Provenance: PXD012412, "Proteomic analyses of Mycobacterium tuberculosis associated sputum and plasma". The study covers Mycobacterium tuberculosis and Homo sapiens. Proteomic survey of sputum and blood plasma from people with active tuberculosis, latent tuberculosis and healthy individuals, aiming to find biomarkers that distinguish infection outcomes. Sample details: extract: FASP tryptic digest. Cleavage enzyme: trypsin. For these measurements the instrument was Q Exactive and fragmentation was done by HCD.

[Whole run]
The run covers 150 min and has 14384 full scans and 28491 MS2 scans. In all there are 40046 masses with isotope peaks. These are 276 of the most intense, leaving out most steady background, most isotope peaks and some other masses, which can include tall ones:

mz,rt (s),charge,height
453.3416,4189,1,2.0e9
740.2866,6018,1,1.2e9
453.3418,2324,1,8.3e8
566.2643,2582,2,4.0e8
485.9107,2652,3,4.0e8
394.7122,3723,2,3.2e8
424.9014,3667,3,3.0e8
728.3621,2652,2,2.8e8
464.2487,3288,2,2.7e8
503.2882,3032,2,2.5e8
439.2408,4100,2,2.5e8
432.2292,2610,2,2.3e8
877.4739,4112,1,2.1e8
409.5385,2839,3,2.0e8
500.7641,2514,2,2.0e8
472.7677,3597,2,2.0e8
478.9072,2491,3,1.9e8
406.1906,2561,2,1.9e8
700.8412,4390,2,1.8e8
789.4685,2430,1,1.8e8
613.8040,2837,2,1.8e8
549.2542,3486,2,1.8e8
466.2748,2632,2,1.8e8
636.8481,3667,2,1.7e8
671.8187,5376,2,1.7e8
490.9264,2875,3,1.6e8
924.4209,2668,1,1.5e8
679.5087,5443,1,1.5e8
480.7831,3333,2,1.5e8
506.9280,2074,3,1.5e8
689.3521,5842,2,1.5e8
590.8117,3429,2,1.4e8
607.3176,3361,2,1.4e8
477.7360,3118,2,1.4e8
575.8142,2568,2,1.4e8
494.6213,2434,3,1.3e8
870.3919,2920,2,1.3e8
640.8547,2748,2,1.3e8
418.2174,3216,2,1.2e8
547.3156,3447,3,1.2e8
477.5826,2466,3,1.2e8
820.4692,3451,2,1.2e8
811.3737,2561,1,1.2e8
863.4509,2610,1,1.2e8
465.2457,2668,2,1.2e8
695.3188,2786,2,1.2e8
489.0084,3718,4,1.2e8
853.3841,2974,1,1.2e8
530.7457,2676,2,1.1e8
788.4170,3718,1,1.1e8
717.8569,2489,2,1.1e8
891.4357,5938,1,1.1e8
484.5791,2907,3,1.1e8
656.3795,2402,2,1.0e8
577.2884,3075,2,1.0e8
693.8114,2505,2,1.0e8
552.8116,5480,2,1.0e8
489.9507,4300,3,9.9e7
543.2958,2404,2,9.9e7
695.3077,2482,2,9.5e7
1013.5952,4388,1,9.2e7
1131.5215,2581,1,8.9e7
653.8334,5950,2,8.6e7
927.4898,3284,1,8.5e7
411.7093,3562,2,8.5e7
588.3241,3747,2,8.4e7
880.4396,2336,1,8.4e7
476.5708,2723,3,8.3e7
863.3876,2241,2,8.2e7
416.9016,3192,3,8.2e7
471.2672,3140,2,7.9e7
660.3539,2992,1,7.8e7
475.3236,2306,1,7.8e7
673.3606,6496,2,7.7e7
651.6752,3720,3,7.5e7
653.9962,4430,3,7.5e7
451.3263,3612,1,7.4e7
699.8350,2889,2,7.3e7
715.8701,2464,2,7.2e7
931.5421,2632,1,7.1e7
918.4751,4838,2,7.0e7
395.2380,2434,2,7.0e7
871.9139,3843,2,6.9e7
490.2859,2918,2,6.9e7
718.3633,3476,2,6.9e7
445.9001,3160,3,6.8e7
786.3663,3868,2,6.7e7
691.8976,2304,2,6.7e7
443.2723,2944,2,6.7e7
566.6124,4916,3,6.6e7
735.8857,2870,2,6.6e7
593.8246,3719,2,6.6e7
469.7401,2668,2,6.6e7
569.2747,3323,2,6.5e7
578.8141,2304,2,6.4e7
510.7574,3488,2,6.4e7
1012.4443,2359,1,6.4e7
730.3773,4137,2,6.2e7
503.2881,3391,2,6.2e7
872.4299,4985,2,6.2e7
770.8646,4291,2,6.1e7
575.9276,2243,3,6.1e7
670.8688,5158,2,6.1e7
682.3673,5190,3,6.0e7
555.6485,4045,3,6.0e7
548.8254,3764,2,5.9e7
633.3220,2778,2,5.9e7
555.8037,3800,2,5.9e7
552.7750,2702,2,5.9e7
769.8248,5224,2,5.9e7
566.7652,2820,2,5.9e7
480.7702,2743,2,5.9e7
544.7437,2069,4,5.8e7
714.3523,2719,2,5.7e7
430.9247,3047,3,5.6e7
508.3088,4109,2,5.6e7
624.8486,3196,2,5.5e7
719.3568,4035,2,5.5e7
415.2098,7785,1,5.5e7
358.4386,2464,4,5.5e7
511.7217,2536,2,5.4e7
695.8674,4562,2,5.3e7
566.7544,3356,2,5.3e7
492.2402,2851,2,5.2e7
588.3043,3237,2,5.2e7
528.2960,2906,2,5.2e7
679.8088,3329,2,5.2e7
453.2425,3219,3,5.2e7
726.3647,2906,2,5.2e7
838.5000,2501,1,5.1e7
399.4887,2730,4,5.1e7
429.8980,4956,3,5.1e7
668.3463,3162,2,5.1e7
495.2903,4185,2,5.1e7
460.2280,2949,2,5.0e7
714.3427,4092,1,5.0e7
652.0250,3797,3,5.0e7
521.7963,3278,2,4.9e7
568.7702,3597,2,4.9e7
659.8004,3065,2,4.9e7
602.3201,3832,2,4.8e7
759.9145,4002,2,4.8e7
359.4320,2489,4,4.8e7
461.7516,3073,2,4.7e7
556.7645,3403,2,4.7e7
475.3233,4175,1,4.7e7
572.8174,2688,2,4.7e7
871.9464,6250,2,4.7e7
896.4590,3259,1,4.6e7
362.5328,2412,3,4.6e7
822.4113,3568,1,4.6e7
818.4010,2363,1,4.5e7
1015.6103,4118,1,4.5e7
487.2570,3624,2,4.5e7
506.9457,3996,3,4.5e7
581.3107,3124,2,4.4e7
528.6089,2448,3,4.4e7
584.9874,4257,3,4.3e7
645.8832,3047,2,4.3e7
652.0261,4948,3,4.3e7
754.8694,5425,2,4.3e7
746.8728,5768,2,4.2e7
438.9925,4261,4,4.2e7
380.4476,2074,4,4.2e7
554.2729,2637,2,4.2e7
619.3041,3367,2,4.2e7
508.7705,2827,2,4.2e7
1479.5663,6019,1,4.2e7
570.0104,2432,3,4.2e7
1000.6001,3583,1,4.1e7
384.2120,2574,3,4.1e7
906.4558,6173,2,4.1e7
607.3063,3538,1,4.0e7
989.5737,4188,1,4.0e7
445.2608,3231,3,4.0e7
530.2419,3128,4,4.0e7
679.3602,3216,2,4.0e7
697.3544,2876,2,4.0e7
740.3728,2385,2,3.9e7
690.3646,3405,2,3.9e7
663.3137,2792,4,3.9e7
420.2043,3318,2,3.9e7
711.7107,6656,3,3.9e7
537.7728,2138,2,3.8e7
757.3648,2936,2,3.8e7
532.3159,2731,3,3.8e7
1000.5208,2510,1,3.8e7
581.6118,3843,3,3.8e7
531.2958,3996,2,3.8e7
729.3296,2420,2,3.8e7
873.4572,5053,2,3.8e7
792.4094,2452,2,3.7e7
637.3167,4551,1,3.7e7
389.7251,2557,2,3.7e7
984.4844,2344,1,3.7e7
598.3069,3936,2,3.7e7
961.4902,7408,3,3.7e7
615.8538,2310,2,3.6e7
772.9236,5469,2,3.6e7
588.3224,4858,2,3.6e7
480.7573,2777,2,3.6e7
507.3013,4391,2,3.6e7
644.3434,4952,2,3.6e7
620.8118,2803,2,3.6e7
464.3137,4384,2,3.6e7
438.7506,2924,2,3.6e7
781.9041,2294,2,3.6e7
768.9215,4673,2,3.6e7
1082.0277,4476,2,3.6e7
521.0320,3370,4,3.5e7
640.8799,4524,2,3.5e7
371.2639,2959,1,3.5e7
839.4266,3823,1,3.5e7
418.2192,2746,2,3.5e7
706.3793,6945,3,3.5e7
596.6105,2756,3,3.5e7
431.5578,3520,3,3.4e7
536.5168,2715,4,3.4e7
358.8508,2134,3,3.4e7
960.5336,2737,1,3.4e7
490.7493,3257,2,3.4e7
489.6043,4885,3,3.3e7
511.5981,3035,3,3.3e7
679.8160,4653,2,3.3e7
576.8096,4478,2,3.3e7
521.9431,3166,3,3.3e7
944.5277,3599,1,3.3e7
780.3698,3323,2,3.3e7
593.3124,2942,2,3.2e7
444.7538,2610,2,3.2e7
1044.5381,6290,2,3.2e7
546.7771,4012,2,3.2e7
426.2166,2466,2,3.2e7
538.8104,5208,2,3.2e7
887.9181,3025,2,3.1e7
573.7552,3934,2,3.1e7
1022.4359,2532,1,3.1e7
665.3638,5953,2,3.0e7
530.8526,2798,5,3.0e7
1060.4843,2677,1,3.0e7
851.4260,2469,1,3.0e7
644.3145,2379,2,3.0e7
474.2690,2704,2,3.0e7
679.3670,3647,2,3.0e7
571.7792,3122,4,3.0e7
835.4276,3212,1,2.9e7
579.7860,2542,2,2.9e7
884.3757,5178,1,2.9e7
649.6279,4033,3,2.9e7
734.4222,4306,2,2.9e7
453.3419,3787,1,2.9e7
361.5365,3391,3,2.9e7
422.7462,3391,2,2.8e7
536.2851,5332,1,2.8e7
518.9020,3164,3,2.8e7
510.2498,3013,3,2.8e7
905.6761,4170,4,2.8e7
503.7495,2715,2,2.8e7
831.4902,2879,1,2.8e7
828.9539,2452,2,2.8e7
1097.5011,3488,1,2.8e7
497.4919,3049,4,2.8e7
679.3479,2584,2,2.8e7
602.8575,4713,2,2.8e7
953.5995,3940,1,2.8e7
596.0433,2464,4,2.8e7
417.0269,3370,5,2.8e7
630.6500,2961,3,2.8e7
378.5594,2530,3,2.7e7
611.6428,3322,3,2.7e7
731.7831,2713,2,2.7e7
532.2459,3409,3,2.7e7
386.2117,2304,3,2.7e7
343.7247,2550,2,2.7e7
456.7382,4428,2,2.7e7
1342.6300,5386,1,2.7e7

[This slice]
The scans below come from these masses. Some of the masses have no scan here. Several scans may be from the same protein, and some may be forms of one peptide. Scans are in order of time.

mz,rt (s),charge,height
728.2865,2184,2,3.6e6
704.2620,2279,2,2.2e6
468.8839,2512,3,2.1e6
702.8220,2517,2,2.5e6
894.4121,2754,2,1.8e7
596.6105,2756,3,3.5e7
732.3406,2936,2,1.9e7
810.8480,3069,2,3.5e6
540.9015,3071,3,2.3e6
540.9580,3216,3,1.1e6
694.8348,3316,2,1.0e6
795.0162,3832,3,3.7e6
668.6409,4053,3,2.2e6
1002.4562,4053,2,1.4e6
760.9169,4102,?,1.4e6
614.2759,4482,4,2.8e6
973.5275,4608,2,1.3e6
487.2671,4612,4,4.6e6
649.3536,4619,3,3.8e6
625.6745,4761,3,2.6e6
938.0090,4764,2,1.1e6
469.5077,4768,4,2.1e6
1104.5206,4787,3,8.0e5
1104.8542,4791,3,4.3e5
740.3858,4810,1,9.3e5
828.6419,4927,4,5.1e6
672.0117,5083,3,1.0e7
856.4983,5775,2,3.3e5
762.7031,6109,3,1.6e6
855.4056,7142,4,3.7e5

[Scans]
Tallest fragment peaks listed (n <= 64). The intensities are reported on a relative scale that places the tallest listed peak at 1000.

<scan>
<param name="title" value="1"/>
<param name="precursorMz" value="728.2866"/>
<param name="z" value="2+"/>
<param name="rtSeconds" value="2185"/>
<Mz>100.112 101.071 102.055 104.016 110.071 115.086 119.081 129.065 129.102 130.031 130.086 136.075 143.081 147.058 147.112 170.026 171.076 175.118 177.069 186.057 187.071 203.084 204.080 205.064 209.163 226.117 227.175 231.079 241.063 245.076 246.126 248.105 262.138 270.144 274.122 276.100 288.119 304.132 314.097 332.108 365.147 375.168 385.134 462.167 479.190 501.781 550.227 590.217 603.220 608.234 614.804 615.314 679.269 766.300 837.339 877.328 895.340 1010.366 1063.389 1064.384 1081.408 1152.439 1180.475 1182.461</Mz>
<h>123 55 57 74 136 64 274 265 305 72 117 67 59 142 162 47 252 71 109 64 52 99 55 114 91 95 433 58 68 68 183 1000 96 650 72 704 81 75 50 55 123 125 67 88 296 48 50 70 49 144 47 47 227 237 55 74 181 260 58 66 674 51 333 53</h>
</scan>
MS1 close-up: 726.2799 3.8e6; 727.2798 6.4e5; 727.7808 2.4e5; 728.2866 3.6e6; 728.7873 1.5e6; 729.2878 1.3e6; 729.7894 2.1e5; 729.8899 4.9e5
Interpretation: TC[+71.0371]VADESAENCDK
Conf.: 0.75
Could also be: n/a
Source protein: Albumin (ALB, P02768), if the peptide is right
Assigned peaks: 102.055 [imm E], 129.102 [y1-H2O], 130.086 [y1-NH3], 147.112 [y1], 187.071 [int(AD)], 245.076 [int(DE)], 246.126 [int(C[+71.0371]V-CO)], 248.105 [a2], 262.138 [y2], 274.122 [int(C[+71.0371]V)], 276.100 [b2], 288.119 [int(ESA)], 314.097 [int(DES-H2O)], 332.108 [int(DES)], 365.147 [y3], 375.168 [b3], 462.167 [y4-NH3], 479.190 [y4], 590.217 [y5-H2O], 608.234 [y5], 679.269 [y6], 766.300 [y7], 877.328 [y8-H2O], 895.340 [y8], 1010.366 [y9], 1063.389 [y10-H2O], 1064.384 [y10-NH3], 1081.408 [y10], 1180.475 [y11]

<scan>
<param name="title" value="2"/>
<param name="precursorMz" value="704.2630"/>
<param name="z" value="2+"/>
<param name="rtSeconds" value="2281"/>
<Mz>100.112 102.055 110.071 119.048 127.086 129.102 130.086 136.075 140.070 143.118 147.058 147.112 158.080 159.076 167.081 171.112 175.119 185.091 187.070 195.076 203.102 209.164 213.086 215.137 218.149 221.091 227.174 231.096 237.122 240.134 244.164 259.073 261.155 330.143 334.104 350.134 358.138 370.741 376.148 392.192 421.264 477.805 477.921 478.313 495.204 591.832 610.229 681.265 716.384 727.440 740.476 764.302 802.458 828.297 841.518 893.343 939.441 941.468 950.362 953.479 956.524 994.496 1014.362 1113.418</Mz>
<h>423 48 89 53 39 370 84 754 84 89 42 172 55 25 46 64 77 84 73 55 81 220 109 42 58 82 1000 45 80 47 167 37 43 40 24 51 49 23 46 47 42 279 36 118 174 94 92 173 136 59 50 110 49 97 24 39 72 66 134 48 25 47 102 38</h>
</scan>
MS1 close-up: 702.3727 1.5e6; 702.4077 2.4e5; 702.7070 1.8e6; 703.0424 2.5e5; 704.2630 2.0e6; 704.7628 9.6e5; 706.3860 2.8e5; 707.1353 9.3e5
Interpretation: ETYGEM[+15.9949]ADCC[+71.0371]AK
Conf.: 0.75
Could also be: n/a
Source protein: Albumin (ALB, P02768), if the peptide is right
Assigned peaks: 102.055 [a1], 129.102 [y1-H2O], 130.086 [y1-NH3], 136.075 [imm Y], 147.112 [y1], 203.102 [a2], 213.086 [b2-H2O], 218.149 [y2], 231.096 [b2], 334.104 [int(GEM[+15.9949])], 350.134 [int(YGE)], 376.148 [b3-H2O], 392.192 [y3], 495.204 [y4], 610.229 [y5], 681.265 [y6], 764.302 [y7-CH4SO], 828.297 [y7], 893.343 [y8-CH4SO], 950.362 [y9-CH4SO], 1014.362 [y9]

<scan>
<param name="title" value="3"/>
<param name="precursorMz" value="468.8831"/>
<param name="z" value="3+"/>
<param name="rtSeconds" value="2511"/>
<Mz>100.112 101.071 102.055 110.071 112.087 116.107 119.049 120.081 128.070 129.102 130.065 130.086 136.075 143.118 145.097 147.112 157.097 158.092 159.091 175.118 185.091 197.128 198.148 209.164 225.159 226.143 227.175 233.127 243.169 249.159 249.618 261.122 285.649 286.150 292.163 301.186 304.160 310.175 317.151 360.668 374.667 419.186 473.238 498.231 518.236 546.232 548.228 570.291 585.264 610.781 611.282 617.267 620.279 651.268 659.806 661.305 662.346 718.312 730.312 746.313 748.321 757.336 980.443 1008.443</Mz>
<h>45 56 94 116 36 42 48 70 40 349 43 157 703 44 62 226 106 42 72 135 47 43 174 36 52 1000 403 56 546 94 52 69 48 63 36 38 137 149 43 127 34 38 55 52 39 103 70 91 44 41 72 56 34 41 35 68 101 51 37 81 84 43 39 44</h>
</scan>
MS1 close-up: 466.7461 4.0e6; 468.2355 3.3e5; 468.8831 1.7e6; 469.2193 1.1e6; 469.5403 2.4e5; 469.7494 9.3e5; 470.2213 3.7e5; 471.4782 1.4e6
Interpretation: SPERDYSPYYK
Conf.: 0.99
Could also be: n/a
Source protein: Keratin, type I cytoskeletal 13 (KRT13, P13646) (or a close relative), a common contaminant
Assigned peaks: 102.055 [imm E], 112.087 [imm R-NH3], 129.102 [y1-H2O], 130.086 [y1-NH3], 136.075 [imm Y], 147.112 [y1], 157.097 [a2], 185.091 [b2], 285.649 [y4++], 292.163 [y2-H2O], 310.175 [y2], 374.667 [b6++], 473.238 [y3], 498.231 [int(PERD)], 570.291 [y4], 585.264 [b5], 610.781 [y9++], 730.312 [b6-H2O], 748.321 [b6]

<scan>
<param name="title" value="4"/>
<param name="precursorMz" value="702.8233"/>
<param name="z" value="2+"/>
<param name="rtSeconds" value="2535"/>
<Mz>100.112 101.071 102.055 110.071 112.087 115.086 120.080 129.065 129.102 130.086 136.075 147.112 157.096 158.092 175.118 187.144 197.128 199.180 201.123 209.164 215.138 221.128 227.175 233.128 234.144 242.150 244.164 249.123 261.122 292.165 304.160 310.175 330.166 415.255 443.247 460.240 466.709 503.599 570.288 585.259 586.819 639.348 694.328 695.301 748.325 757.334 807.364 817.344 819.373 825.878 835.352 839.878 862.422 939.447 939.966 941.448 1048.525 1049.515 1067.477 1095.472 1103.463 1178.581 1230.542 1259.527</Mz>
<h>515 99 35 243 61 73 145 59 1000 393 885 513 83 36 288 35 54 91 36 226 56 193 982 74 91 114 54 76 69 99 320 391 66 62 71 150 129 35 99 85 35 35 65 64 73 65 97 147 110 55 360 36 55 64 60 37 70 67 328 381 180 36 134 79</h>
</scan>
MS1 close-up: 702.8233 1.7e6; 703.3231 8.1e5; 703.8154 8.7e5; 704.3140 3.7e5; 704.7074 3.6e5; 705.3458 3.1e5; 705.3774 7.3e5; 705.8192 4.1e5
The same neutral mass as scan 3, at another charge and at about the same time. Recurring here: that scan's b5, b6, y1, y2 and y4.
Interpretation: SPERDYSPYYK
Conf.: 0.99
Could also be: n/a
Source protein: Keratin, type I cytoskeletal 13 (KRT13, P13646) (or a close relative), a common contaminant
Assigned peaks: 102.055 [imm E], 112.087 [imm R-NH3], 129.102 [y1-H2O], 130.086 [y1-NH3], 136.075 [imm Y], 147.112 [y1], 157.096 [a2], 292.165 [y2-H2O], 310.175 [y2], 466.709 [b8++], 570.288 [y4], 585.259 [b5], 748.325 [b6], 807.364 [a7], 817.344 [b7-H2O], 835.352 [b7], 1067.477 [a9], 1095.472 [b9]

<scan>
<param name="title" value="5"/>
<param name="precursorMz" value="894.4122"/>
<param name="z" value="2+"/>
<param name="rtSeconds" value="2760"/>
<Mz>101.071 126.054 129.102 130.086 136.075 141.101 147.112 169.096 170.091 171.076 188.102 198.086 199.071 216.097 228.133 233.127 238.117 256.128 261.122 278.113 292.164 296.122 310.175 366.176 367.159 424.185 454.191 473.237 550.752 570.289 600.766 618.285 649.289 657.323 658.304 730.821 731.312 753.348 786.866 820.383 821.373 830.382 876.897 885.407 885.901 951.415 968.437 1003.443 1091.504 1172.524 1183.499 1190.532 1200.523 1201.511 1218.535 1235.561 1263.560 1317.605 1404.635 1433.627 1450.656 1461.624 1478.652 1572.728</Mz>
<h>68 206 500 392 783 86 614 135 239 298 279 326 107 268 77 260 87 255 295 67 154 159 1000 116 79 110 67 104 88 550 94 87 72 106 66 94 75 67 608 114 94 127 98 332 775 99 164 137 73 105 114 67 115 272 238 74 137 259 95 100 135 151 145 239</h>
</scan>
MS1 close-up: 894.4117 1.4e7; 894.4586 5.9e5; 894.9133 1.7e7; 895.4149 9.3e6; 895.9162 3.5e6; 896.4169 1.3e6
Compared with scan 4, the neutral mass is about 383.18 Da heavier. Recurring here: scan 4's y1, y2 and y4. Moved by the same mass: that scan's b5 to 968.437 (b9 here), b7 to 1218.535 (b11 here), b9 to 1478.652 (b13 here).
Interpretation: QSPASPERDYSPYYK
Conf.: 0.99
Could also be: n/a
Source protein: Keratin, type I cytoskeletal 13 (KRT13, P13646) (or a close relative), a common contaminant
Assigned peaks: 101.071 [a1], 129.102 [y1-H2O], 130.086 [y1-NH3], 136.075 [imm Y], 141.101 [int(PA-CO)], 147.112 [y1], 169.096 [int(PA)], 188.102 [a2], 198.086 [b2-H2O], 199.071 [b2-NH3], 216.097 [b2], 233.127 [int(PY-CO)], 238.117 [int(SPA-H2O)], 256.128 [int(SPA)], 261.122 [int(PY)], 292.164 [y2-H2O], 296.122 [b3-NH3], 310.175 [y2], 366.176 [b4-H2O], 367.159 [b4-NH3], 424.185 [int(PYY)], 454.191 [b5-NH3], 473.237 [y3], 570.289 [y4], 600.766 [b11-H2O++], 649.289 [b12-H2O++], 657.323 [y5], 730.821 [b13-H2O++], 731.312 [b13-NH3++], 786.866 [y13++], 820.383 [y6], 830.382 [y14++], 885.407 [prec-H2O++], 885.901 [prec-NH3++], 951.415 [b9-NH3], 968.437 [b9], 1091.504 [y8], 1190.532 [a11], 1200.523 [b11-H2O], 1201.511 [b11-NH3], 1218.535 [b11], 1317.605 [y10], 1404.635 [y11], 1450.656 [a13], 1461.624 [b13-NH3], 1478.652 [b13], 1572.728 [y13]

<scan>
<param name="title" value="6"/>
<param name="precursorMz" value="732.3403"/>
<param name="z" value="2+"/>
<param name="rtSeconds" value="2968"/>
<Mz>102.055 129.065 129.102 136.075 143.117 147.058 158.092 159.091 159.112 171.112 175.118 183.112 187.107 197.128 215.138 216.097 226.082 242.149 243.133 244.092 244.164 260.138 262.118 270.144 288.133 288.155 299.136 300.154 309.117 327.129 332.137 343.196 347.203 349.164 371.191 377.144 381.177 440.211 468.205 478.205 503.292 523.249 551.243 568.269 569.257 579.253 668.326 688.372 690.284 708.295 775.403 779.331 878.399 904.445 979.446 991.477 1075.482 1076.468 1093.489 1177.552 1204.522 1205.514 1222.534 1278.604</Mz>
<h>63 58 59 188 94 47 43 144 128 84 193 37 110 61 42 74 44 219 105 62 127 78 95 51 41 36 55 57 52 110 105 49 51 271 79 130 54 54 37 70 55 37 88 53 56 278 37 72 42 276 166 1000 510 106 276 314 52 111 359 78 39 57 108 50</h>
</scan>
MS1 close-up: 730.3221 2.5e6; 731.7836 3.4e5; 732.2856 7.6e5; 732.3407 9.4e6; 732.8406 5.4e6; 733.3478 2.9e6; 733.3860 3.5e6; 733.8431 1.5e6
Interpretation: AGLENTVAETEC[+71.0371]R
Conf.: 0.90
Could also be: n/a
Source protein: Keratin, type I cytoskeletal 13 (KRT13, P13646) (or a close relative), a common contaminant
Assigned peaks: 102.055 [imm E], 129.065 [b2], 143.117 [int(GL-CO)], 158.092 [y1-NH3], 171.112 [int(GL)], 175.118 [y1], 215.138 [int(LE-CO)], 216.097 [int(NT)], 226.082 [int(EN-H2O)], 242.149 [b3], 243.133 [int(LE)], 244.092 [int(EN)], 300.154 [int(GLE)], 332.137 [y2-NH3], 343.196 [a4], 349.164 [y2], 371.191 [b4], 468.205 [b5-NH3], 478.205 [y3], 568.269 [b6-H2O], 569.257 [b6-NH3], 579.253 [y4], 690.284 [y5-H2O], 708.295 [y5], 779.331 [y6], 878.399 [y7], 979.446 [y8], 1075.482 [y9-H2O], 1076.468 [y9-NH3], 1093.489 [y9], 1204.522 [y10-H2O], 1205.514 [y10-NH3], 1222.534 [y10]

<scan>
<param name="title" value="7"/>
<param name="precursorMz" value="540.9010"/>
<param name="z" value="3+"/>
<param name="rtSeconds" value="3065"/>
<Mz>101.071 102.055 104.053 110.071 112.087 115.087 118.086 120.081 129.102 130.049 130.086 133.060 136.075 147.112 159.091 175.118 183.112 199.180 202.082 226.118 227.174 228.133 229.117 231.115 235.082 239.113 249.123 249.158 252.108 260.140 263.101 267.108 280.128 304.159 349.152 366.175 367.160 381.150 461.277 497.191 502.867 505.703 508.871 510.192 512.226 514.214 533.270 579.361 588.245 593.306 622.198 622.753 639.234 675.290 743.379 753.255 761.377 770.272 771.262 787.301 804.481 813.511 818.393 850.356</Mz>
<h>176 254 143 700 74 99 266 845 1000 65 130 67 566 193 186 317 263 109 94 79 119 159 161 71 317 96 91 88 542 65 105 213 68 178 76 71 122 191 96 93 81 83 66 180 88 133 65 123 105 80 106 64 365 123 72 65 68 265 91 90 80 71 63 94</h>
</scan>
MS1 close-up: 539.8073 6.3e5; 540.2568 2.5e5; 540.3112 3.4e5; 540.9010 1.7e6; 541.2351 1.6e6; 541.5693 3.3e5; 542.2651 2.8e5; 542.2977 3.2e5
Interpretation: NHEEEMKEFSNQV
Conf.: 0.99
Could also be: n/a
Source protein: Keratin, type I cytoskeletal 13 (KRT13, P13646) (or a close relative), a common contaminant
Assigned peaks: 101.071 [imm Q], 102.055 [imm E], 104.053 [imm M], 110.071 [imm H], 118.086 [y1], 120.081 [imm F], 228.133 [y2-H2O], 229.117 [y2-NH3], 235.082 [b2-NH3], 252.108 [b2], 349.152 [int(FSN)], 381.150 [b3], 510.192 [b4], 514.214 [b8++], 639.234 [b5], 753.255 [b6-NH3], 770.272 [b6]

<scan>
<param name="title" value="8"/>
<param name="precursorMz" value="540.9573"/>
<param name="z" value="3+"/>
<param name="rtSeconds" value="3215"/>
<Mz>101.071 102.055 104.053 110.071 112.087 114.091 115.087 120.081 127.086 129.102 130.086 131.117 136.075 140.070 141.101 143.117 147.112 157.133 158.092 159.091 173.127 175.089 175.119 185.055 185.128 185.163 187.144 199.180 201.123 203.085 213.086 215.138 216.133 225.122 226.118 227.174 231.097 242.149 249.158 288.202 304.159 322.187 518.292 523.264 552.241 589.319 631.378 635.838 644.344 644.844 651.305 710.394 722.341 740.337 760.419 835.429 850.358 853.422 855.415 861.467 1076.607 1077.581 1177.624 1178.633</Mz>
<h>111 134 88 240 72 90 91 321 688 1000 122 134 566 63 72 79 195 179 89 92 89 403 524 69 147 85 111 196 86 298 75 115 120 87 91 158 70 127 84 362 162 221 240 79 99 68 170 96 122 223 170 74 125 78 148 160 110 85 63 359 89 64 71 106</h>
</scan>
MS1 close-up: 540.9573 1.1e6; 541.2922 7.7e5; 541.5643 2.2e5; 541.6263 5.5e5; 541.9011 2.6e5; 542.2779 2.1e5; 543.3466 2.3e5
Interpretation: AMIQTSKTEITELR
Conf.: 0.99
Could also be: n/a
Source protein: Keratin, type I cytoskeletal 13 (KRT13, P13646) (or a close relative), a common contaminant
Assigned peaks: 101.071 [imm Q], 102.055 [imm E], 104.053 [imm M], 112.087 [imm R-NH3], 158.092 [y1-NH3], 175.089 [a2], 175.119 [y1], 203.085 [b2], 288.202 [y2], 518.292 [y4], 589.319 [y10++], 631.378 [y5], 644.344 [y11-H2O++], 644.844 [y11-NH3++], 760.419 [y6]

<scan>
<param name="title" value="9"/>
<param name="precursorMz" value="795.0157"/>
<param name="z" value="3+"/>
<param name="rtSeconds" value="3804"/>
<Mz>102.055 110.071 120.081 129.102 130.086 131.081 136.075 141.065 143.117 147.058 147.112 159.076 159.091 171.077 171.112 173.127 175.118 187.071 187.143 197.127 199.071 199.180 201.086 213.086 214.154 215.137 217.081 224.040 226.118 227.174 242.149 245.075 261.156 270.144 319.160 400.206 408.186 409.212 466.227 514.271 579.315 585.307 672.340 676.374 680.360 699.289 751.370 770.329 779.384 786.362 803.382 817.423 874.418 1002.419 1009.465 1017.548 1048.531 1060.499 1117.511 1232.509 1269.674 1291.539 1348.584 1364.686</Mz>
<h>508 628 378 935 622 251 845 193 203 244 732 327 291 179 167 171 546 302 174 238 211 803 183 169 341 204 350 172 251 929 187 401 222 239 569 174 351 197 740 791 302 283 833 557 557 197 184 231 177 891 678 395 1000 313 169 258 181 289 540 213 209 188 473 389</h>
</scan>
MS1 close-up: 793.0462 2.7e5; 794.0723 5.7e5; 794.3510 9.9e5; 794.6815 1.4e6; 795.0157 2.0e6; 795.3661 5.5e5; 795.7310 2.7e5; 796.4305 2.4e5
Interpretation: TCVADESAENCDKSLHTLFGDK
Conf.: 0.90
Could also be: n/a
Source protein: Albumin (ALB, P02768)
Assigned peaks: 102.055 [imm E], 110.071 [imm H], 120.081 [imm F], 129.102 [y1-H2O], 130.086 [y1-NH3], 147.112 [y1], 319.160 [y3], 400.206 [y7-H2O++], 409.212 [y7++], 466.227 [y4], 579.315 [y5], 680.360 [y6], 817.423 [y7], 1017.548 [y9]

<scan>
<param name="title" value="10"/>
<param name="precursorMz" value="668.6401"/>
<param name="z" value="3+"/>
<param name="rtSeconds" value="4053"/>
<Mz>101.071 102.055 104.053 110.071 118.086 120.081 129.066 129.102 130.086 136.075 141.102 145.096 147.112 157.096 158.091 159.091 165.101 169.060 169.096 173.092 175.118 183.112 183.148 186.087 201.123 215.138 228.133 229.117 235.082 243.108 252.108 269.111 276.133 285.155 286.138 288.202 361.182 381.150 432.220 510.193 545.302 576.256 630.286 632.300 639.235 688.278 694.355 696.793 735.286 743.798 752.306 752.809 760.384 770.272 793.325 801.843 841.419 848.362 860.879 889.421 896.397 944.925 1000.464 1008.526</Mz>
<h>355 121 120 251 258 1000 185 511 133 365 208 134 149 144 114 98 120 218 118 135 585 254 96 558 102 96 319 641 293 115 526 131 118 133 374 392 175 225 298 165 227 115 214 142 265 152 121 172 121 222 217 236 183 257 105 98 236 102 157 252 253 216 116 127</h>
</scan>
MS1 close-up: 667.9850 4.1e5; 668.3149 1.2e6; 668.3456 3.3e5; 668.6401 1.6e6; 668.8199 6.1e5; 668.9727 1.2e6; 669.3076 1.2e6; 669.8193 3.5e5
Compared with scan 7, the neutral mass is about 383.22 Da heavier. Shared peaks include that scan's b2, b3, b4, b5, b6 and y1.
Interpretation: NHEEEMKEFSNQVVGQV
Conf.: 0.99
Could also be: n/a
Source protein: Keratin, type I cytoskeletal 13 (KRT13, P13646) (or a close relative), a common contaminant
Assigned peaks: 101.071 [imm Q], 102.055 [imm E], 104.053 [imm M], 110.071 [imm H], 118.086 [y1], 120.081 [imm F], 228.133 [y2-H2O], 229.117 [y2-NH3], 235.082 [b2-NH3], 252.108 [b2], 285.155 [y3-H2O], 286.138 [y3-NH3], 381.150 [b3], 510.193 [b4], 639.235 [b5], 688.278 [b11++], 743.798 [b12-NH3++], 752.306 [b12++], 752.809 [b12++ isotope], 770.272 [b6], 793.325 [b13-NH3++], 801.843 [b13++]

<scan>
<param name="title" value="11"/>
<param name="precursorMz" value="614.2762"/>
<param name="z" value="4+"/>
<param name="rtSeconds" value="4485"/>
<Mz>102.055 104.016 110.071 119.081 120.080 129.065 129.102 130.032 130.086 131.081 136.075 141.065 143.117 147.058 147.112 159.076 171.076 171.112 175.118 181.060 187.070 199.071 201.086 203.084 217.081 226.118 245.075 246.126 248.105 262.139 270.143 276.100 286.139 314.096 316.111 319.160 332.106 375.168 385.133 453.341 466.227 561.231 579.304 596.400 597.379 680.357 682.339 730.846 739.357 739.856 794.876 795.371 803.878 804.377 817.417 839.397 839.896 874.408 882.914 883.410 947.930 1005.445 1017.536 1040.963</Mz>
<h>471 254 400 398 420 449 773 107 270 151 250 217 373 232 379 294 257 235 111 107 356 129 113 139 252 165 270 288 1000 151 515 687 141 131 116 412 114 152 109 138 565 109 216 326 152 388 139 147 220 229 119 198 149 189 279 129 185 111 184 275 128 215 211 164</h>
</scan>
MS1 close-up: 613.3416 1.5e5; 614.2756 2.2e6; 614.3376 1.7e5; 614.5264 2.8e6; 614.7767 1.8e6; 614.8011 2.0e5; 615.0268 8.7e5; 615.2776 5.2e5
Relative to scan 9, the neutral mass is about 71.05 Da heavier. Recurring here: that scan's y1, y3, y4, y5, y6, y7 and y9.
Interpretation: TC[+71.0371]VADESAENCDKSLHTLFGDK
Conf.: 0.75
Could also be: n/a
Source protein: Albumin (ALB, P02768), if the peptide is right
Assigned peaks: 102.055 [imm E], 110.071 [imm H], 120.080 [imm F], 129.102 [y1-H2O], 130.086 [y1-NH3], 131.081 [int(SA-CO)], 141.065 [int(SA-H2O)], 143.117 [int(VA-CO)], 147.112 [y1], 159.076 [int(SA)], 171.112 [int(VA)], 187.070 [int(AD)], 199.071 [int(ES-H2O)], 201.086 [int(AE)], 217.081 [int(ES)], 245.075 [int(DE)], 248.105 [a2], 262.139 [y2], 276.100 [b2], 286.139 [int(VAD)], 314.096 [int(DES-H2O)], 316.111 [int(ADE)], 319.160 [y3], 332.106 [int(DES)], 375.168 [b3], 466.227 [y4], 561.231 [b5], 579.304 [y5], 680.357 [y6], 682.339 [y12++], 730.846 [y13-NH3++], 739.357 [y13++], 739.856 [y13++ isotope], 794.876 [y14-H2O++], 795.371 [y14-NH3++], 803.878 [y14++], 804.377 [y14++ isotope], 817.417 [y7], 839.397 [y15++], 839.896 [y15++ isotope], 874.408 [y16-NH3++], 882.914 [y16++], 883.410 [y16++ isotope], 1017.536 [y9]

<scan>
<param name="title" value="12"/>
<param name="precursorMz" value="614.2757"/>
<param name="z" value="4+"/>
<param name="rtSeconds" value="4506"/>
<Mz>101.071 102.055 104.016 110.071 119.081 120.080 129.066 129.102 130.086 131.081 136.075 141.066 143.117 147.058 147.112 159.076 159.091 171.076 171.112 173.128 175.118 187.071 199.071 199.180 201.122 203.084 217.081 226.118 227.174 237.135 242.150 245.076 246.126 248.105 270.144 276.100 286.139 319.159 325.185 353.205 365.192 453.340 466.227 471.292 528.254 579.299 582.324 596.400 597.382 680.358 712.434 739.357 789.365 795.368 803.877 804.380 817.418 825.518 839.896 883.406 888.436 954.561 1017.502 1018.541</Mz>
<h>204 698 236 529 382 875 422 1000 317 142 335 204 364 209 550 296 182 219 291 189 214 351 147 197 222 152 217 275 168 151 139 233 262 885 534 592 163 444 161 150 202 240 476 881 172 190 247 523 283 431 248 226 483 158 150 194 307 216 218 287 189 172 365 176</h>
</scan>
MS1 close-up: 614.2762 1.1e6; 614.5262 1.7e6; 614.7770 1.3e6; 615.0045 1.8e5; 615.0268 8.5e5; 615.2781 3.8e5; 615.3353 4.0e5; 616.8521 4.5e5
Interpretation: TC[+71.0371]VADESAENCDKSLHTLFGDK
Conf.: 0.40
Could also be: n/a
Source protein: Albumin (ALB, P02768), if the peptide is right
Assigned peaks: 102.055 [imm E], 110.071 [imm H], 120.080 [imm F], 129.102 [y1-H2O], 130.086 [y1-NH3], 147.112 [y1], 248.105 [a2], 276.100 [b2], 286.139 [int(VAD)], 319.159 [y3], 466.227 [y4], 680.358 [y6], 739.357 [y13++], 795.368 [y14-NH3++], 803.877 [y14++], 804.380 [y14++ isotope], 817.418 [y7]

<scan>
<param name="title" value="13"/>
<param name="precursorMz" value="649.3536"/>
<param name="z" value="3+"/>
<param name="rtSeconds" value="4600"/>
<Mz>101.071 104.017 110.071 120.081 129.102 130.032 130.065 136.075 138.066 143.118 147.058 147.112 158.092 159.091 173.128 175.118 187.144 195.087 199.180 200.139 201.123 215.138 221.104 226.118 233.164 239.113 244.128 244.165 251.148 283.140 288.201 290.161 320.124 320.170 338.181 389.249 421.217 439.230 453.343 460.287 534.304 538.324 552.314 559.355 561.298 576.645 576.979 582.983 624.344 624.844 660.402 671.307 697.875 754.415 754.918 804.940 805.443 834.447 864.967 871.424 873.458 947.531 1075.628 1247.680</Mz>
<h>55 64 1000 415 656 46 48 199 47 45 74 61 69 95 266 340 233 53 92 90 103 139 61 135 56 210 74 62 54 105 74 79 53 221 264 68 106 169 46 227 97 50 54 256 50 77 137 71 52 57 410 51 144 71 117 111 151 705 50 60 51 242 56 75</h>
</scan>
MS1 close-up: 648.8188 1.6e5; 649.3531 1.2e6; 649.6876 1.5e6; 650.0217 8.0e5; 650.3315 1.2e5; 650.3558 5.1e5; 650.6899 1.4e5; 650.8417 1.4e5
Interpretation: SLHTLFGDKLC[+71.0371]TVATLR
Conf.: 0.90
Could also be: n/a
Source protein: Albumin (ALB, P02768)
Assigned peaks: 110.071 [imm H], 120.081 [imm F], 158.092 [y1-NH3], 173.128 [a2], 175.118 [y1], 187.144 [int(TL-CO)], 201.123 [b2], 215.138 [int(TL)], 221.104 [int(HT-H2O)], 239.113 [int(HT)], 244.128 [int(DK)], 251.148 [int(LH)], 288.201 [y2], 320.124 [int(FGD)], 320.170 [b3-H2O], 338.181 [b3], 389.249 [y3], 421.217 [b4-H2O], 439.230 [b4], 460.287 [y4], 534.304 [b5-H2O], 538.324 [y9++], 552.314 [b5], 559.355 [y5], 624.344 [y11++], 624.844 [y11++ isotope], 660.402 [y6], 697.875 [y12++], 754.415 [y13++], 754.918 [y13++ isotope], 804.940 [y14++], 805.443 [y14++ isotope], 834.447 [y7], 864.967 [y15-NH3++], 871.424 [b8], 947.531 [y8], 1075.628 [y9], 1247.680 [y11]

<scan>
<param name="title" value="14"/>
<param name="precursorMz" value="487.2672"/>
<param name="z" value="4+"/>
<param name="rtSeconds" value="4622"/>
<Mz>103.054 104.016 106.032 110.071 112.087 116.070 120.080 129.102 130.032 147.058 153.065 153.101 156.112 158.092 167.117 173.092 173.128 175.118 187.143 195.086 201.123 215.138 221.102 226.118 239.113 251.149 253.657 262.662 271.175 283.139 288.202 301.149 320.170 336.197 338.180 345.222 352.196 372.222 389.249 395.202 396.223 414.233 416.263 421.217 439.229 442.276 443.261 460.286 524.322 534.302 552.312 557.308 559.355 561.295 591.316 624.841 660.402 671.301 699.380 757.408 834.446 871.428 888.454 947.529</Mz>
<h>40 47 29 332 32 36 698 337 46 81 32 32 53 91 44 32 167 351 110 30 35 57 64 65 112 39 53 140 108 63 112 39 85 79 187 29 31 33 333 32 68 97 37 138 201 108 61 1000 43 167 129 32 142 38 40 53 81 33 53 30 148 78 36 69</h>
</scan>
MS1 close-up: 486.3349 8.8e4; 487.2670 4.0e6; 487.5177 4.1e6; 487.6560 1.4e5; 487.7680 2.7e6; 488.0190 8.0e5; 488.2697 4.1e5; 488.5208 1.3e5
Same neutral mass as scan 13, in a different charge state and at about the same time. Recurring here: scan 13's y1, y2, y3, y4, y5, y6, y7 and y8.
Interpretation: SLHTLFGDKLC[+71.0371]TVATLR
Conf.: 0.90
Could also be: n/a
Source protein: Albumin (ALB, P02768)
Assigned peaks: 110.071 [imm H], 112.087 [imm R-NH3], 120.080 [imm F], 158.092 [y1-NH3], 173.092 [int(AT)], 173.128 [a2], 175.118 [y1], 187.143 [int(TL-CO)], 201.123 [b2], 215.138 [int(TL)], 221.102 [int(HT-H2O)], 239.113 [int(HT)], 251.149 [int(LH)], 271.175 [y2-NH3], 288.202 [y2], 301.149 [int(GDK)], 320.170 [b3-H2O], 338.180 [b3], 352.196 [int(LHT)], 372.222 [y3-NH3], 389.249 [y3], 414.233 [int(GDKL)], 421.217 [b4-H2O], 439.229 [b4], 442.276 [y4-H2O], 443.261 [y4-NH3], 460.286 [y4], 534.302 [b5-H2O], 552.312 [b5], 559.355 [y5], 591.316 [b16+++], 660.402 [y6], 699.380 [b6], 834.446 [y7], 871.428 [b8], 947.529 [y8]

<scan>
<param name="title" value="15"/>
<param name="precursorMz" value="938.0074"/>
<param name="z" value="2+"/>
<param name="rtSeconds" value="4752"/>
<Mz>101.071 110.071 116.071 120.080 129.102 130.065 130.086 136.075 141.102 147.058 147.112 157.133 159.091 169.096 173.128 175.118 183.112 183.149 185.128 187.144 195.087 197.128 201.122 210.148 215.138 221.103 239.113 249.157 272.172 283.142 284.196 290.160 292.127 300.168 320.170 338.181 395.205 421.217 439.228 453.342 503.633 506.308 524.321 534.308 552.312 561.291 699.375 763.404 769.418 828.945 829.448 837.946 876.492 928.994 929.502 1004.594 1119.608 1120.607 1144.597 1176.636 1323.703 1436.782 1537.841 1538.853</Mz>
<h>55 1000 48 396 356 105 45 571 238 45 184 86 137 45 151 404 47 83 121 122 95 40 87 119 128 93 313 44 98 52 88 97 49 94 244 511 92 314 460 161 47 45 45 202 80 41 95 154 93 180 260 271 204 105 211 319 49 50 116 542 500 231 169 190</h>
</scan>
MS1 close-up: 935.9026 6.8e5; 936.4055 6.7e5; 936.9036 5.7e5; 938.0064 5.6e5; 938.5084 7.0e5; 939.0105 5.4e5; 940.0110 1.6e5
Relative to scan 13, this peptide measures about 71.04 Da lighter. Shared peaks include scan 13's b2, b3, b4, b5 and y1. Shifted by that mass, divided by the ion's charge: that scan's y7 to 763.404, y8 to 876.492, y9 to 1004.594, y11 to 1176.636, y14++ to 769.418.
Interpretation: SLHTLFGDKLCTVATLR
Conf.: 0.99
Could also be: n/a
Source protein: Albumin (ALB, P02768)
Assigned peaks: 110.071 [imm H], 120.080 [imm F], 173.128 [a2], 175.118 [y1], 183.112 [b2-H2O], 187.144 [int(TL-CO)], 197.128 [int(TL-H2O)], 201.122 [b2], 215.138 [int(TL)], 221.103 [int(HT-H2O)], 239.113 [int(HT)], 320.170 [b3-H2O], 338.181 [b3], 421.217 [b4-H2O], 439.228 [b4], 534.308 [b5-H2O], 552.312 [b5], 699.375 [b6], 763.404 [y7], 769.418 [y14++], 828.945 [y15-H2O++], 829.448 [y15-NH3++], 837.946 [y15++], 876.492 [y8], 928.994 [prec-H2O++], 929.502 [prec-NH3++], 1004.594 [y9], 1119.608 [y10], 1120.607 [y10 isotope], 1176.636 [y11], 1323.703 [y12], 1436.782 [y13], 1537.841 [y14], 1538.853 [y14 isotope]

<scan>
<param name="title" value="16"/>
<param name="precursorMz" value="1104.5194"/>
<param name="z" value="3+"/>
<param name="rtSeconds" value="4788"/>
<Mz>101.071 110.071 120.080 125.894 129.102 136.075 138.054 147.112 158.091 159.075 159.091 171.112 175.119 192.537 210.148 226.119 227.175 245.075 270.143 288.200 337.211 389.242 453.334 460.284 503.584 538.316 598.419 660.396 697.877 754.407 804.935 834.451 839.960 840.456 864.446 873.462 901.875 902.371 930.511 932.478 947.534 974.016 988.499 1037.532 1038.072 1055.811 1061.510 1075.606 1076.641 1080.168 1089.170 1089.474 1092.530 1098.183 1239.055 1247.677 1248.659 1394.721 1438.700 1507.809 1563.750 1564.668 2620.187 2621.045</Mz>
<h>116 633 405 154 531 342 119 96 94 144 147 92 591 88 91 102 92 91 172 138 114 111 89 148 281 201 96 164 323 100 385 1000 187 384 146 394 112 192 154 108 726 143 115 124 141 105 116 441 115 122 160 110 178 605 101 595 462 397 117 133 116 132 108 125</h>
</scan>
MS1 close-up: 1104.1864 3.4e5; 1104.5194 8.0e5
Interpretation: TCVADESAENCDKSLHTLFGDKLC[+71.0371]TVATLR
Conf.: 0.40
Could also be: n/a
Source protein: Albumin (ALB, P02768), if the peptide is right
Assigned peaks: 110.071 [imm H], 120.080 [imm F], 158.091 [y1-NH3], 159.075 [int(SA)], 171.112 [int(VA)], 175.119 [y1], 245.075 [int(DE)], 288.200 [y2], 389.242 [y3], 460.284 [y4], 538.316 [y9++], 660.396 [y6], 697.877 [y12++], 754.407 [y13++], 804.935 [y14++], 834.451 [y7], 864.446 [y15-H2O++], 873.462 [y15++], 930.511 [y8-NH3], 947.534 [y8], 1075.606 [y9], 1247.677 [y11], 1394.721 [y12], 1507.809 [y13]

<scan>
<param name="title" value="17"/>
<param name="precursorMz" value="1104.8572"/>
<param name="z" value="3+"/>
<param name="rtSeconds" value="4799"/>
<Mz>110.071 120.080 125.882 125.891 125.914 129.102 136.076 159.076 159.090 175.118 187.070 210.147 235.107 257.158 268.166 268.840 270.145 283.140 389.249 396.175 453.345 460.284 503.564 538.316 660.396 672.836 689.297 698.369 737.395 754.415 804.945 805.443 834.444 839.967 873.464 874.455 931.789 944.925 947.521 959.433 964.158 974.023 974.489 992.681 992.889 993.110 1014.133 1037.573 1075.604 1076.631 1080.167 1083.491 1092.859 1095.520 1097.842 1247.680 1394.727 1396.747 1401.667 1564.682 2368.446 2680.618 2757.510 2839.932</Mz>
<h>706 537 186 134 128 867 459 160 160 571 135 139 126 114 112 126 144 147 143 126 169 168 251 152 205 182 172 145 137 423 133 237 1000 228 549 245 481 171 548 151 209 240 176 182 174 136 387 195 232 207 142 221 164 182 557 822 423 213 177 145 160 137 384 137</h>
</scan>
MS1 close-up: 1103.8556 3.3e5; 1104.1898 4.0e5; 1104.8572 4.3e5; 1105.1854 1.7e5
Interpretation: not identified

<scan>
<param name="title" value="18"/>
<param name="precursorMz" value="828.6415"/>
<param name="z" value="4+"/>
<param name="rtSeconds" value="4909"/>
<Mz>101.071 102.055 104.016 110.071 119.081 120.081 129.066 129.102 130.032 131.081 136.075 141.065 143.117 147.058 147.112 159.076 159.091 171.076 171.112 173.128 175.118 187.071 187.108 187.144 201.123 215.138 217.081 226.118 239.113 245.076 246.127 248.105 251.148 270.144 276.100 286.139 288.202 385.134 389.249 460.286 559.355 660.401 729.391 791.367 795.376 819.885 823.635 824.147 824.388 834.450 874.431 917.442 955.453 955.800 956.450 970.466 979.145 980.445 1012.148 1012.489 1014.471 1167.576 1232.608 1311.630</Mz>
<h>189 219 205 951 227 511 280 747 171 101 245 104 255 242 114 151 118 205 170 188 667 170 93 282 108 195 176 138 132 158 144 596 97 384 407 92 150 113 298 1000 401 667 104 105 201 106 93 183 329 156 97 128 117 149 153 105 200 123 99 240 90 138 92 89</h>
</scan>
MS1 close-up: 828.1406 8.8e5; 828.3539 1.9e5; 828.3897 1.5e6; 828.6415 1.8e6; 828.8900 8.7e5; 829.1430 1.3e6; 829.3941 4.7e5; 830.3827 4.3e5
Interpretation: TC[+71.0371]VADESAENCDKSLHTLFGDKLCTVATLR
Conf.: 0.40
Could also be: n/a
Source protein: Albumin (ALB, P02768), if the peptide is right
Assigned peaks: 102.055 [imm E], 110.071 [imm H], 120.081 [imm F], 131.081 [int(SA-CO)], 141.065 [int(SA-H2O)], 143.117 [int(VA-CO)], 159.076 [int(SA)], 171.112 [int(VA)], 173.128 [int(SL-CO)], 175.118 [y1], 187.071 [int(AD)], 187.144 [int(TL-CO)], 201.123 [int(SL)], 215.138 [int(TL)], 217.081 [int(ES)], 239.113 [int(HT)], 245.076 [int(DE)], 248.105 [a2], 251.148 [int(LH)], 276.100 [b2], 286.139 [int(VAD)], 288.202 [y2], 389.249 [y3], 460.286 [y4], 559.355 [y5], 660.401 [y6], 824.147 [prec-H2O++++], 824.388 [prec-NH3++++], 1232.608 [y22++]

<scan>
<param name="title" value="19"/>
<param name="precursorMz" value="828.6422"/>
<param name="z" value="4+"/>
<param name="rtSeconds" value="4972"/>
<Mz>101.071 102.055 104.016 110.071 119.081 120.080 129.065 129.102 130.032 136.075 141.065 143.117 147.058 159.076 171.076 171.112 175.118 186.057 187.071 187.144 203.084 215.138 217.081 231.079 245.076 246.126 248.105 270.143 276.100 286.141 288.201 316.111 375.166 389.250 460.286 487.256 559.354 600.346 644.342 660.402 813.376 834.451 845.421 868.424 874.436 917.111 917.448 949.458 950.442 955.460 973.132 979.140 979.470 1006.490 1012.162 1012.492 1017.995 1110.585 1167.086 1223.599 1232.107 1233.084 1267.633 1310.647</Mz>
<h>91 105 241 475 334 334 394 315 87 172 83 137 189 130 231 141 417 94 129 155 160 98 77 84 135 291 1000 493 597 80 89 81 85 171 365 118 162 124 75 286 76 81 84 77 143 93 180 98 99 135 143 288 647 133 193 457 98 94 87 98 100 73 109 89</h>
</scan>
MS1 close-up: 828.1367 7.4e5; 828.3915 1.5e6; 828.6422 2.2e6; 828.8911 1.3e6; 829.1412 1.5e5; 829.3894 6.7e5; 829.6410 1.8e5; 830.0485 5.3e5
Interpretation: TC[+71.0371]VADESAENCDKSLHTLFGDKLCTVATLR
Conf.: 0.40
Could also be: n/a
Source protein: Albumin (ALB, P02768), if the peptide is right
Assigned peaks: 102.055 [imm E], 110.071 [imm H], 120.080 [imm F], 175.118 [y1], 248.105 [a2], 276.100 [b2], 286.141 [int(VAD)], 288.201 [y2], 316.111 [int(ADE)], 375.166 [b3], 389.250 [y3], 460.286 [y4], 559.354 [y5], 660.402 [y6], 1223.599 [y22-H2O++]

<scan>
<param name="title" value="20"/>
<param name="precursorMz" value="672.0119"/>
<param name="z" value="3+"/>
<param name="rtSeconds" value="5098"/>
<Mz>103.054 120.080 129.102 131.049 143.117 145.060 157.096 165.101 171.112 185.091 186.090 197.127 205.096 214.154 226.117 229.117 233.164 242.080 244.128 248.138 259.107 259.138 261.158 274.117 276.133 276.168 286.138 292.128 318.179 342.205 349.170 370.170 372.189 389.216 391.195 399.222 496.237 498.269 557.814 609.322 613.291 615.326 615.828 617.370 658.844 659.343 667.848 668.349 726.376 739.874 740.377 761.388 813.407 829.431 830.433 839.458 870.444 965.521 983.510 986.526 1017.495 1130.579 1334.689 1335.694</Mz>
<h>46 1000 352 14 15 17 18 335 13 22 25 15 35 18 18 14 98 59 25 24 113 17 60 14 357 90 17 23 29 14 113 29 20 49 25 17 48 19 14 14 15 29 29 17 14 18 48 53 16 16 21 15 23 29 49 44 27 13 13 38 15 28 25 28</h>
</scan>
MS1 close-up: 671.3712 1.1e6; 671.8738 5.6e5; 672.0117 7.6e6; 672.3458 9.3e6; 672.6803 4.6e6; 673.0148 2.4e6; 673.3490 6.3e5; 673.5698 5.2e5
Interpretation: VVGQVNVEMDATPGIDLTR
Conf.: 0.35
Could also be: n/a
Source protein: Keratin, type I cytoskeletal 13 (KRT13, P13646) (or a close relative), a common contaminant, if the peptide is right
Assigned peaks: 244.128 [y4-NH3++], 259.138 [y2-NH3], 276.168 [y2], 617.370 [y5]

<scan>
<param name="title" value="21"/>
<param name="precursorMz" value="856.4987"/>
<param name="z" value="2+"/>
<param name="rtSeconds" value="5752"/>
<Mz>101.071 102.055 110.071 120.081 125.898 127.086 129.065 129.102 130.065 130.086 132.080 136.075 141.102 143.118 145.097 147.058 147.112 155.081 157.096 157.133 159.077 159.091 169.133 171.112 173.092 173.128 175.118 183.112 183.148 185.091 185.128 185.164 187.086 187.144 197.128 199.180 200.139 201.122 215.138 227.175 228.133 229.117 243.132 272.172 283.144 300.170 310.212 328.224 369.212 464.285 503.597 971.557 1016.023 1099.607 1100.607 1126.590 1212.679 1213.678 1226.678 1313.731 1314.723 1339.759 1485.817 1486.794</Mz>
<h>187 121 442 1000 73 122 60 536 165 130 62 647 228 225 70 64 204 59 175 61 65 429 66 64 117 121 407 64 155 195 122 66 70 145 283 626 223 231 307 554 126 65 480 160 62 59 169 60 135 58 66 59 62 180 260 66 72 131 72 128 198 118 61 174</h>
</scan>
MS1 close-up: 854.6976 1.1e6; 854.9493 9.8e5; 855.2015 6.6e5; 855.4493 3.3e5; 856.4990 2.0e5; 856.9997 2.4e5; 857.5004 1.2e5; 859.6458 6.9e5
Interpretation: ILTATIENNRVILEI
Conf.: 0.70
Could also be: n/a
Source protein: Keratin, type I cytoskeletal 13 (KRT13, P13646) (or a close relative), a common contaminant, if the peptide is right
Assigned peaks: 102.055 [imm E], 199.180 [a2], 227.175 [b2], 243.132 [y2-H2O], 310.212 [b3-H2O], 328.224 [b3], 1099.607 [y9], 1212.679 [y10], 1313.731 [y11], 1314.723 [y11 isotope], 1485.817 [y13]

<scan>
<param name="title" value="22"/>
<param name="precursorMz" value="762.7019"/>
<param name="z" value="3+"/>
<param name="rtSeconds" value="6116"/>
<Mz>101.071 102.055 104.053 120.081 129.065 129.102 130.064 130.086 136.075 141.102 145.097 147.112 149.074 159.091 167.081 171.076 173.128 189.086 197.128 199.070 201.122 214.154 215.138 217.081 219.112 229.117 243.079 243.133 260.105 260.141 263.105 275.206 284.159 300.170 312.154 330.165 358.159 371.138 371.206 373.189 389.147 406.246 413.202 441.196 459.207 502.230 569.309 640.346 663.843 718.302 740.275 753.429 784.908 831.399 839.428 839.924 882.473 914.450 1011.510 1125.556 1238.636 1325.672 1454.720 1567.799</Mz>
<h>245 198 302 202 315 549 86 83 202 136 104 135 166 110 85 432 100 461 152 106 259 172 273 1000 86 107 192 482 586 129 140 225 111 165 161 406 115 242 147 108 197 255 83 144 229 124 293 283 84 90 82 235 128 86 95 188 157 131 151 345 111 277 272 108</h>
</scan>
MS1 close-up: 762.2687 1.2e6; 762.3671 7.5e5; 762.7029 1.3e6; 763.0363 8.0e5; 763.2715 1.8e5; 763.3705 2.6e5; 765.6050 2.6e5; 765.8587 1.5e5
Interpretation: TDLEMQIESLNEELAYMKK selected as M+1
Conf.: 0.90
Could also be: n/a
Source protein: Keratin, type I cytoskeletal 13 (KRT13, P13646) (or a close relative), a common contaminant
Assigned peaks: 101.071 [imm Q], 102.055 [imm E], 104.053 [imm M], 129.102 [y1-H2O], 130.086 [y1-NH3], 136.075 [imm Y], 147.112 [y1], 173.128 [int(SL-CO)], 189.086 [a2], 199.070 [b2-H2O], 201.122 [int(SL)], 215.138 [int(LE-CO)], 217.081 [b2], 229.117 [int(DL)], 243.133 [int(LE)], 260.105 [int(MQ)], 260.141 [int(MK)], 275.206 [y2], 312.154 [b3-H2O], 330.165 [b3], 358.159 [int(DLE)], 371.138 [int(EMQ-H2O)], 373.189 [int(MQI)], 389.147 [int(EMQ)], 406.246 [y3], 441.196 [b4-H2O], 459.207 [b4], 502.230 [int(LEMQ)], 569.309 [y4], 640.346 [y5], 718.302 [b6], 753.429 [y6], 839.428 [y14-H2O++], 839.924 [y14-NH3++], 882.473 [y7], 1011.510 [y8], 1125.556 [y9], 1238.636 [y10], 1325.672 [y11], 1454.720 [y12], 1567.799 [y13]

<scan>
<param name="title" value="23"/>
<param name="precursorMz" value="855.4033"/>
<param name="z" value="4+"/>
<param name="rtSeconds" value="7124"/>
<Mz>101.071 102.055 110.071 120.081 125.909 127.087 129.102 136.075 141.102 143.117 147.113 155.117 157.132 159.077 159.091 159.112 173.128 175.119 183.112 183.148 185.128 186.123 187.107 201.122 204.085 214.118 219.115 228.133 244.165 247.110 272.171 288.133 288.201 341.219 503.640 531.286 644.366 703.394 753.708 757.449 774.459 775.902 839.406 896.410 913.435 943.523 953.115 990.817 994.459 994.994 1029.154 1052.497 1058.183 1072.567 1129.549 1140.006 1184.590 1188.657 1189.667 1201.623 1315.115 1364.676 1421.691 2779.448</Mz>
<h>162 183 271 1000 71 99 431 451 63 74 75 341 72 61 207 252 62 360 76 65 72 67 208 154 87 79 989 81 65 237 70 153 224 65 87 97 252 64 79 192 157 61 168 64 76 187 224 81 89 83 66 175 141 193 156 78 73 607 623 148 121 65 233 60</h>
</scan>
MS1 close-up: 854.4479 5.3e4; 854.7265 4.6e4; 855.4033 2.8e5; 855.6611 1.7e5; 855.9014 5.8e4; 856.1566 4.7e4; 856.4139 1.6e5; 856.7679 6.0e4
Interpretation: M[+15.9949]VSDINNGWQHLEQ[+0.9840]AEKGYEEWLLNEIR
Conf.: 0.60
Could also be: M[+15.9949]VSDINN[+0.9840]GWQHLEQAEKGYEEWLLNEIR (0.15)
These differ only in where the modification sits.
Source protein: Alpha-actinin-4 (ACTN4, O43707), if the peptide is right
Assigned peaks for the leading candidate: 101.071 [imm Q], 102.055 [imm E], 110.071 [imm H], 136.075 [imm Y], 159.091 [imm W], 159.112 [int(VS-CO)], 175.119 [y1], 183.112 [b2-CH4SO], 186.123 [int(KG)], 187.107 [int(VS)], 219.115 [a2], 228.133 [int(IN)], 247.110 [b2], 288.201 [y2], 341.219 [int(LLN)], 531.286 [y4], 644.366 [y5], 757.449 [y6], 839.406 [prec-CH4SO++++], 943.523 [y7], 953.115 [y23+++], 990.817 [y24+++], 1029.154 [y25+++], 1052.497 [y17-NH3++], 1058.183 [y26+++], 1072.567 [y8], 1129.549 [y18++], 1184.590 [y9-NH3], 1201.623 [y9], 1315.115 [y21++], 1364.676 [y10], 1421.691 [y11]

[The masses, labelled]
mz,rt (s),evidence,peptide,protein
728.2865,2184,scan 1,TC[+71.0371]VADESAENCDK (uncertain),"ALB, if the peptide is right"
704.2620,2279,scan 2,ETYGEM[+15.9949]ADCC[+71.0371]AK (uncertain),"ALB, if the peptide is right"
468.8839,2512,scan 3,SPERDYSPYYK,"KRT13 (or a close relative), a contaminant"
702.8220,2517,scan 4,SPERDYSPYYK,"KRT13 (or a close relative), a contaminant"
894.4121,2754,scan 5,QSPASPERDYSPYYK,"KRT13 (or a close relative), a contaminant"
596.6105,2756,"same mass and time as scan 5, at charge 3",QSPASPERDYSPYYK,"KRT13 (or a close relative), a contaminant"
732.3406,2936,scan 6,AGLENTVAETEC[+71.0371]R,"KRT13 (or a close relative), a contaminant"
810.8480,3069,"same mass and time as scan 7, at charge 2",NHEEEMKEFSNQV,"KRT13 (or a close relative), a contaminant"
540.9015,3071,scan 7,NHEEEMKEFSNQV,"KRT13 (or a close relative), a contaminant"
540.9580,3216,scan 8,AMIQTSKTEITELR,"KRT13 (or a close relative), a contaminant"
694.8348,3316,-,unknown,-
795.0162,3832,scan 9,TCVADESAENCDKSLHTLFGDK,ALB
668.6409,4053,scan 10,NHEEEMKEFSNQVVGQV,"KRT13 (or a close relative), a contaminant"
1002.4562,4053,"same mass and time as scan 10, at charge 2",NHEEEMKEFSNQVVGQV,"KRT13 (or a close relative), a contaminant"
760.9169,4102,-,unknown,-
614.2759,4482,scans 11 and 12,TC[+71.0371]VADESAENCDKSLHTLFGDK (uncertain),"ALB, if the peptide is right"
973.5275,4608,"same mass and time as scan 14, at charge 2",SLHTLFGDKLC[+71.0371]TVATLR,ALB
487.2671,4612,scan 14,SLHTLFGDKLC[+71.0371]TVATLR,ALB
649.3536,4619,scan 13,SLHTLFGDKLC[+71.0371]TVATLR,ALB
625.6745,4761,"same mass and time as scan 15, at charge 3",SLHTLFGDKLCTVATLR,ALB
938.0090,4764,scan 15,SLHTLFGDKLCTVATLR,ALB
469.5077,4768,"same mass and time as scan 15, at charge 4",SLHTLFGDKLCTVATLR,ALB
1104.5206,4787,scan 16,TCVADESAENCDKSLHTLFGDKLC[+71.0371]TVATLR (only a guess),"ALB, if the peptide is right"
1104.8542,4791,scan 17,unknown,-
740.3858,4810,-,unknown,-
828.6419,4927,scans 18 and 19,TC[+71.0371]VADESAENCDKSLHTLFGDKLCTVATLR (only a guess),"ALB, if the peptide is right"
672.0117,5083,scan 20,VVGQVNVEMDATPGIDLTR (only a guess),"KRT13 (or a close relative), a contaminant, if the peptide is right"
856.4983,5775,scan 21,ILTATIENNRVILEI (uncertain),"KRT13 (or a close relative), a contaminant, if the peptide is right"
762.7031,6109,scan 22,TDLEMQIESLNEELAYMKK selected as M+1,"KRT13 (or a close relative), a contaminant"
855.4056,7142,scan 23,M[+15.9949]VSDINNGWQHLEQ[+0.9840]AEKGYEEWLLNEIR (uncertain),"ACTN4, if the peptide is right"

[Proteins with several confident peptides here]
- Scans 3, 4, 5, 6, 7, 8, 10 and 22: 7 peptides of Keratin, type I cytoskeletal 13 (KRT13, P13646), a common contaminant. These scans cover residues 143-157, 223-258, 312-325 and 343-355 of its 458 residues. 1 of the peptides could also come from a close relative. Scans 20 and 21 may belong here too.
- Scans 9, 13, 14 and 15: 2 peptides of Albumin (ALB, P02768). These scans cover residues 76-105 of its 609 residues. Scans 1, 2, 11, 12, 16, 18 and 19 may belong here too.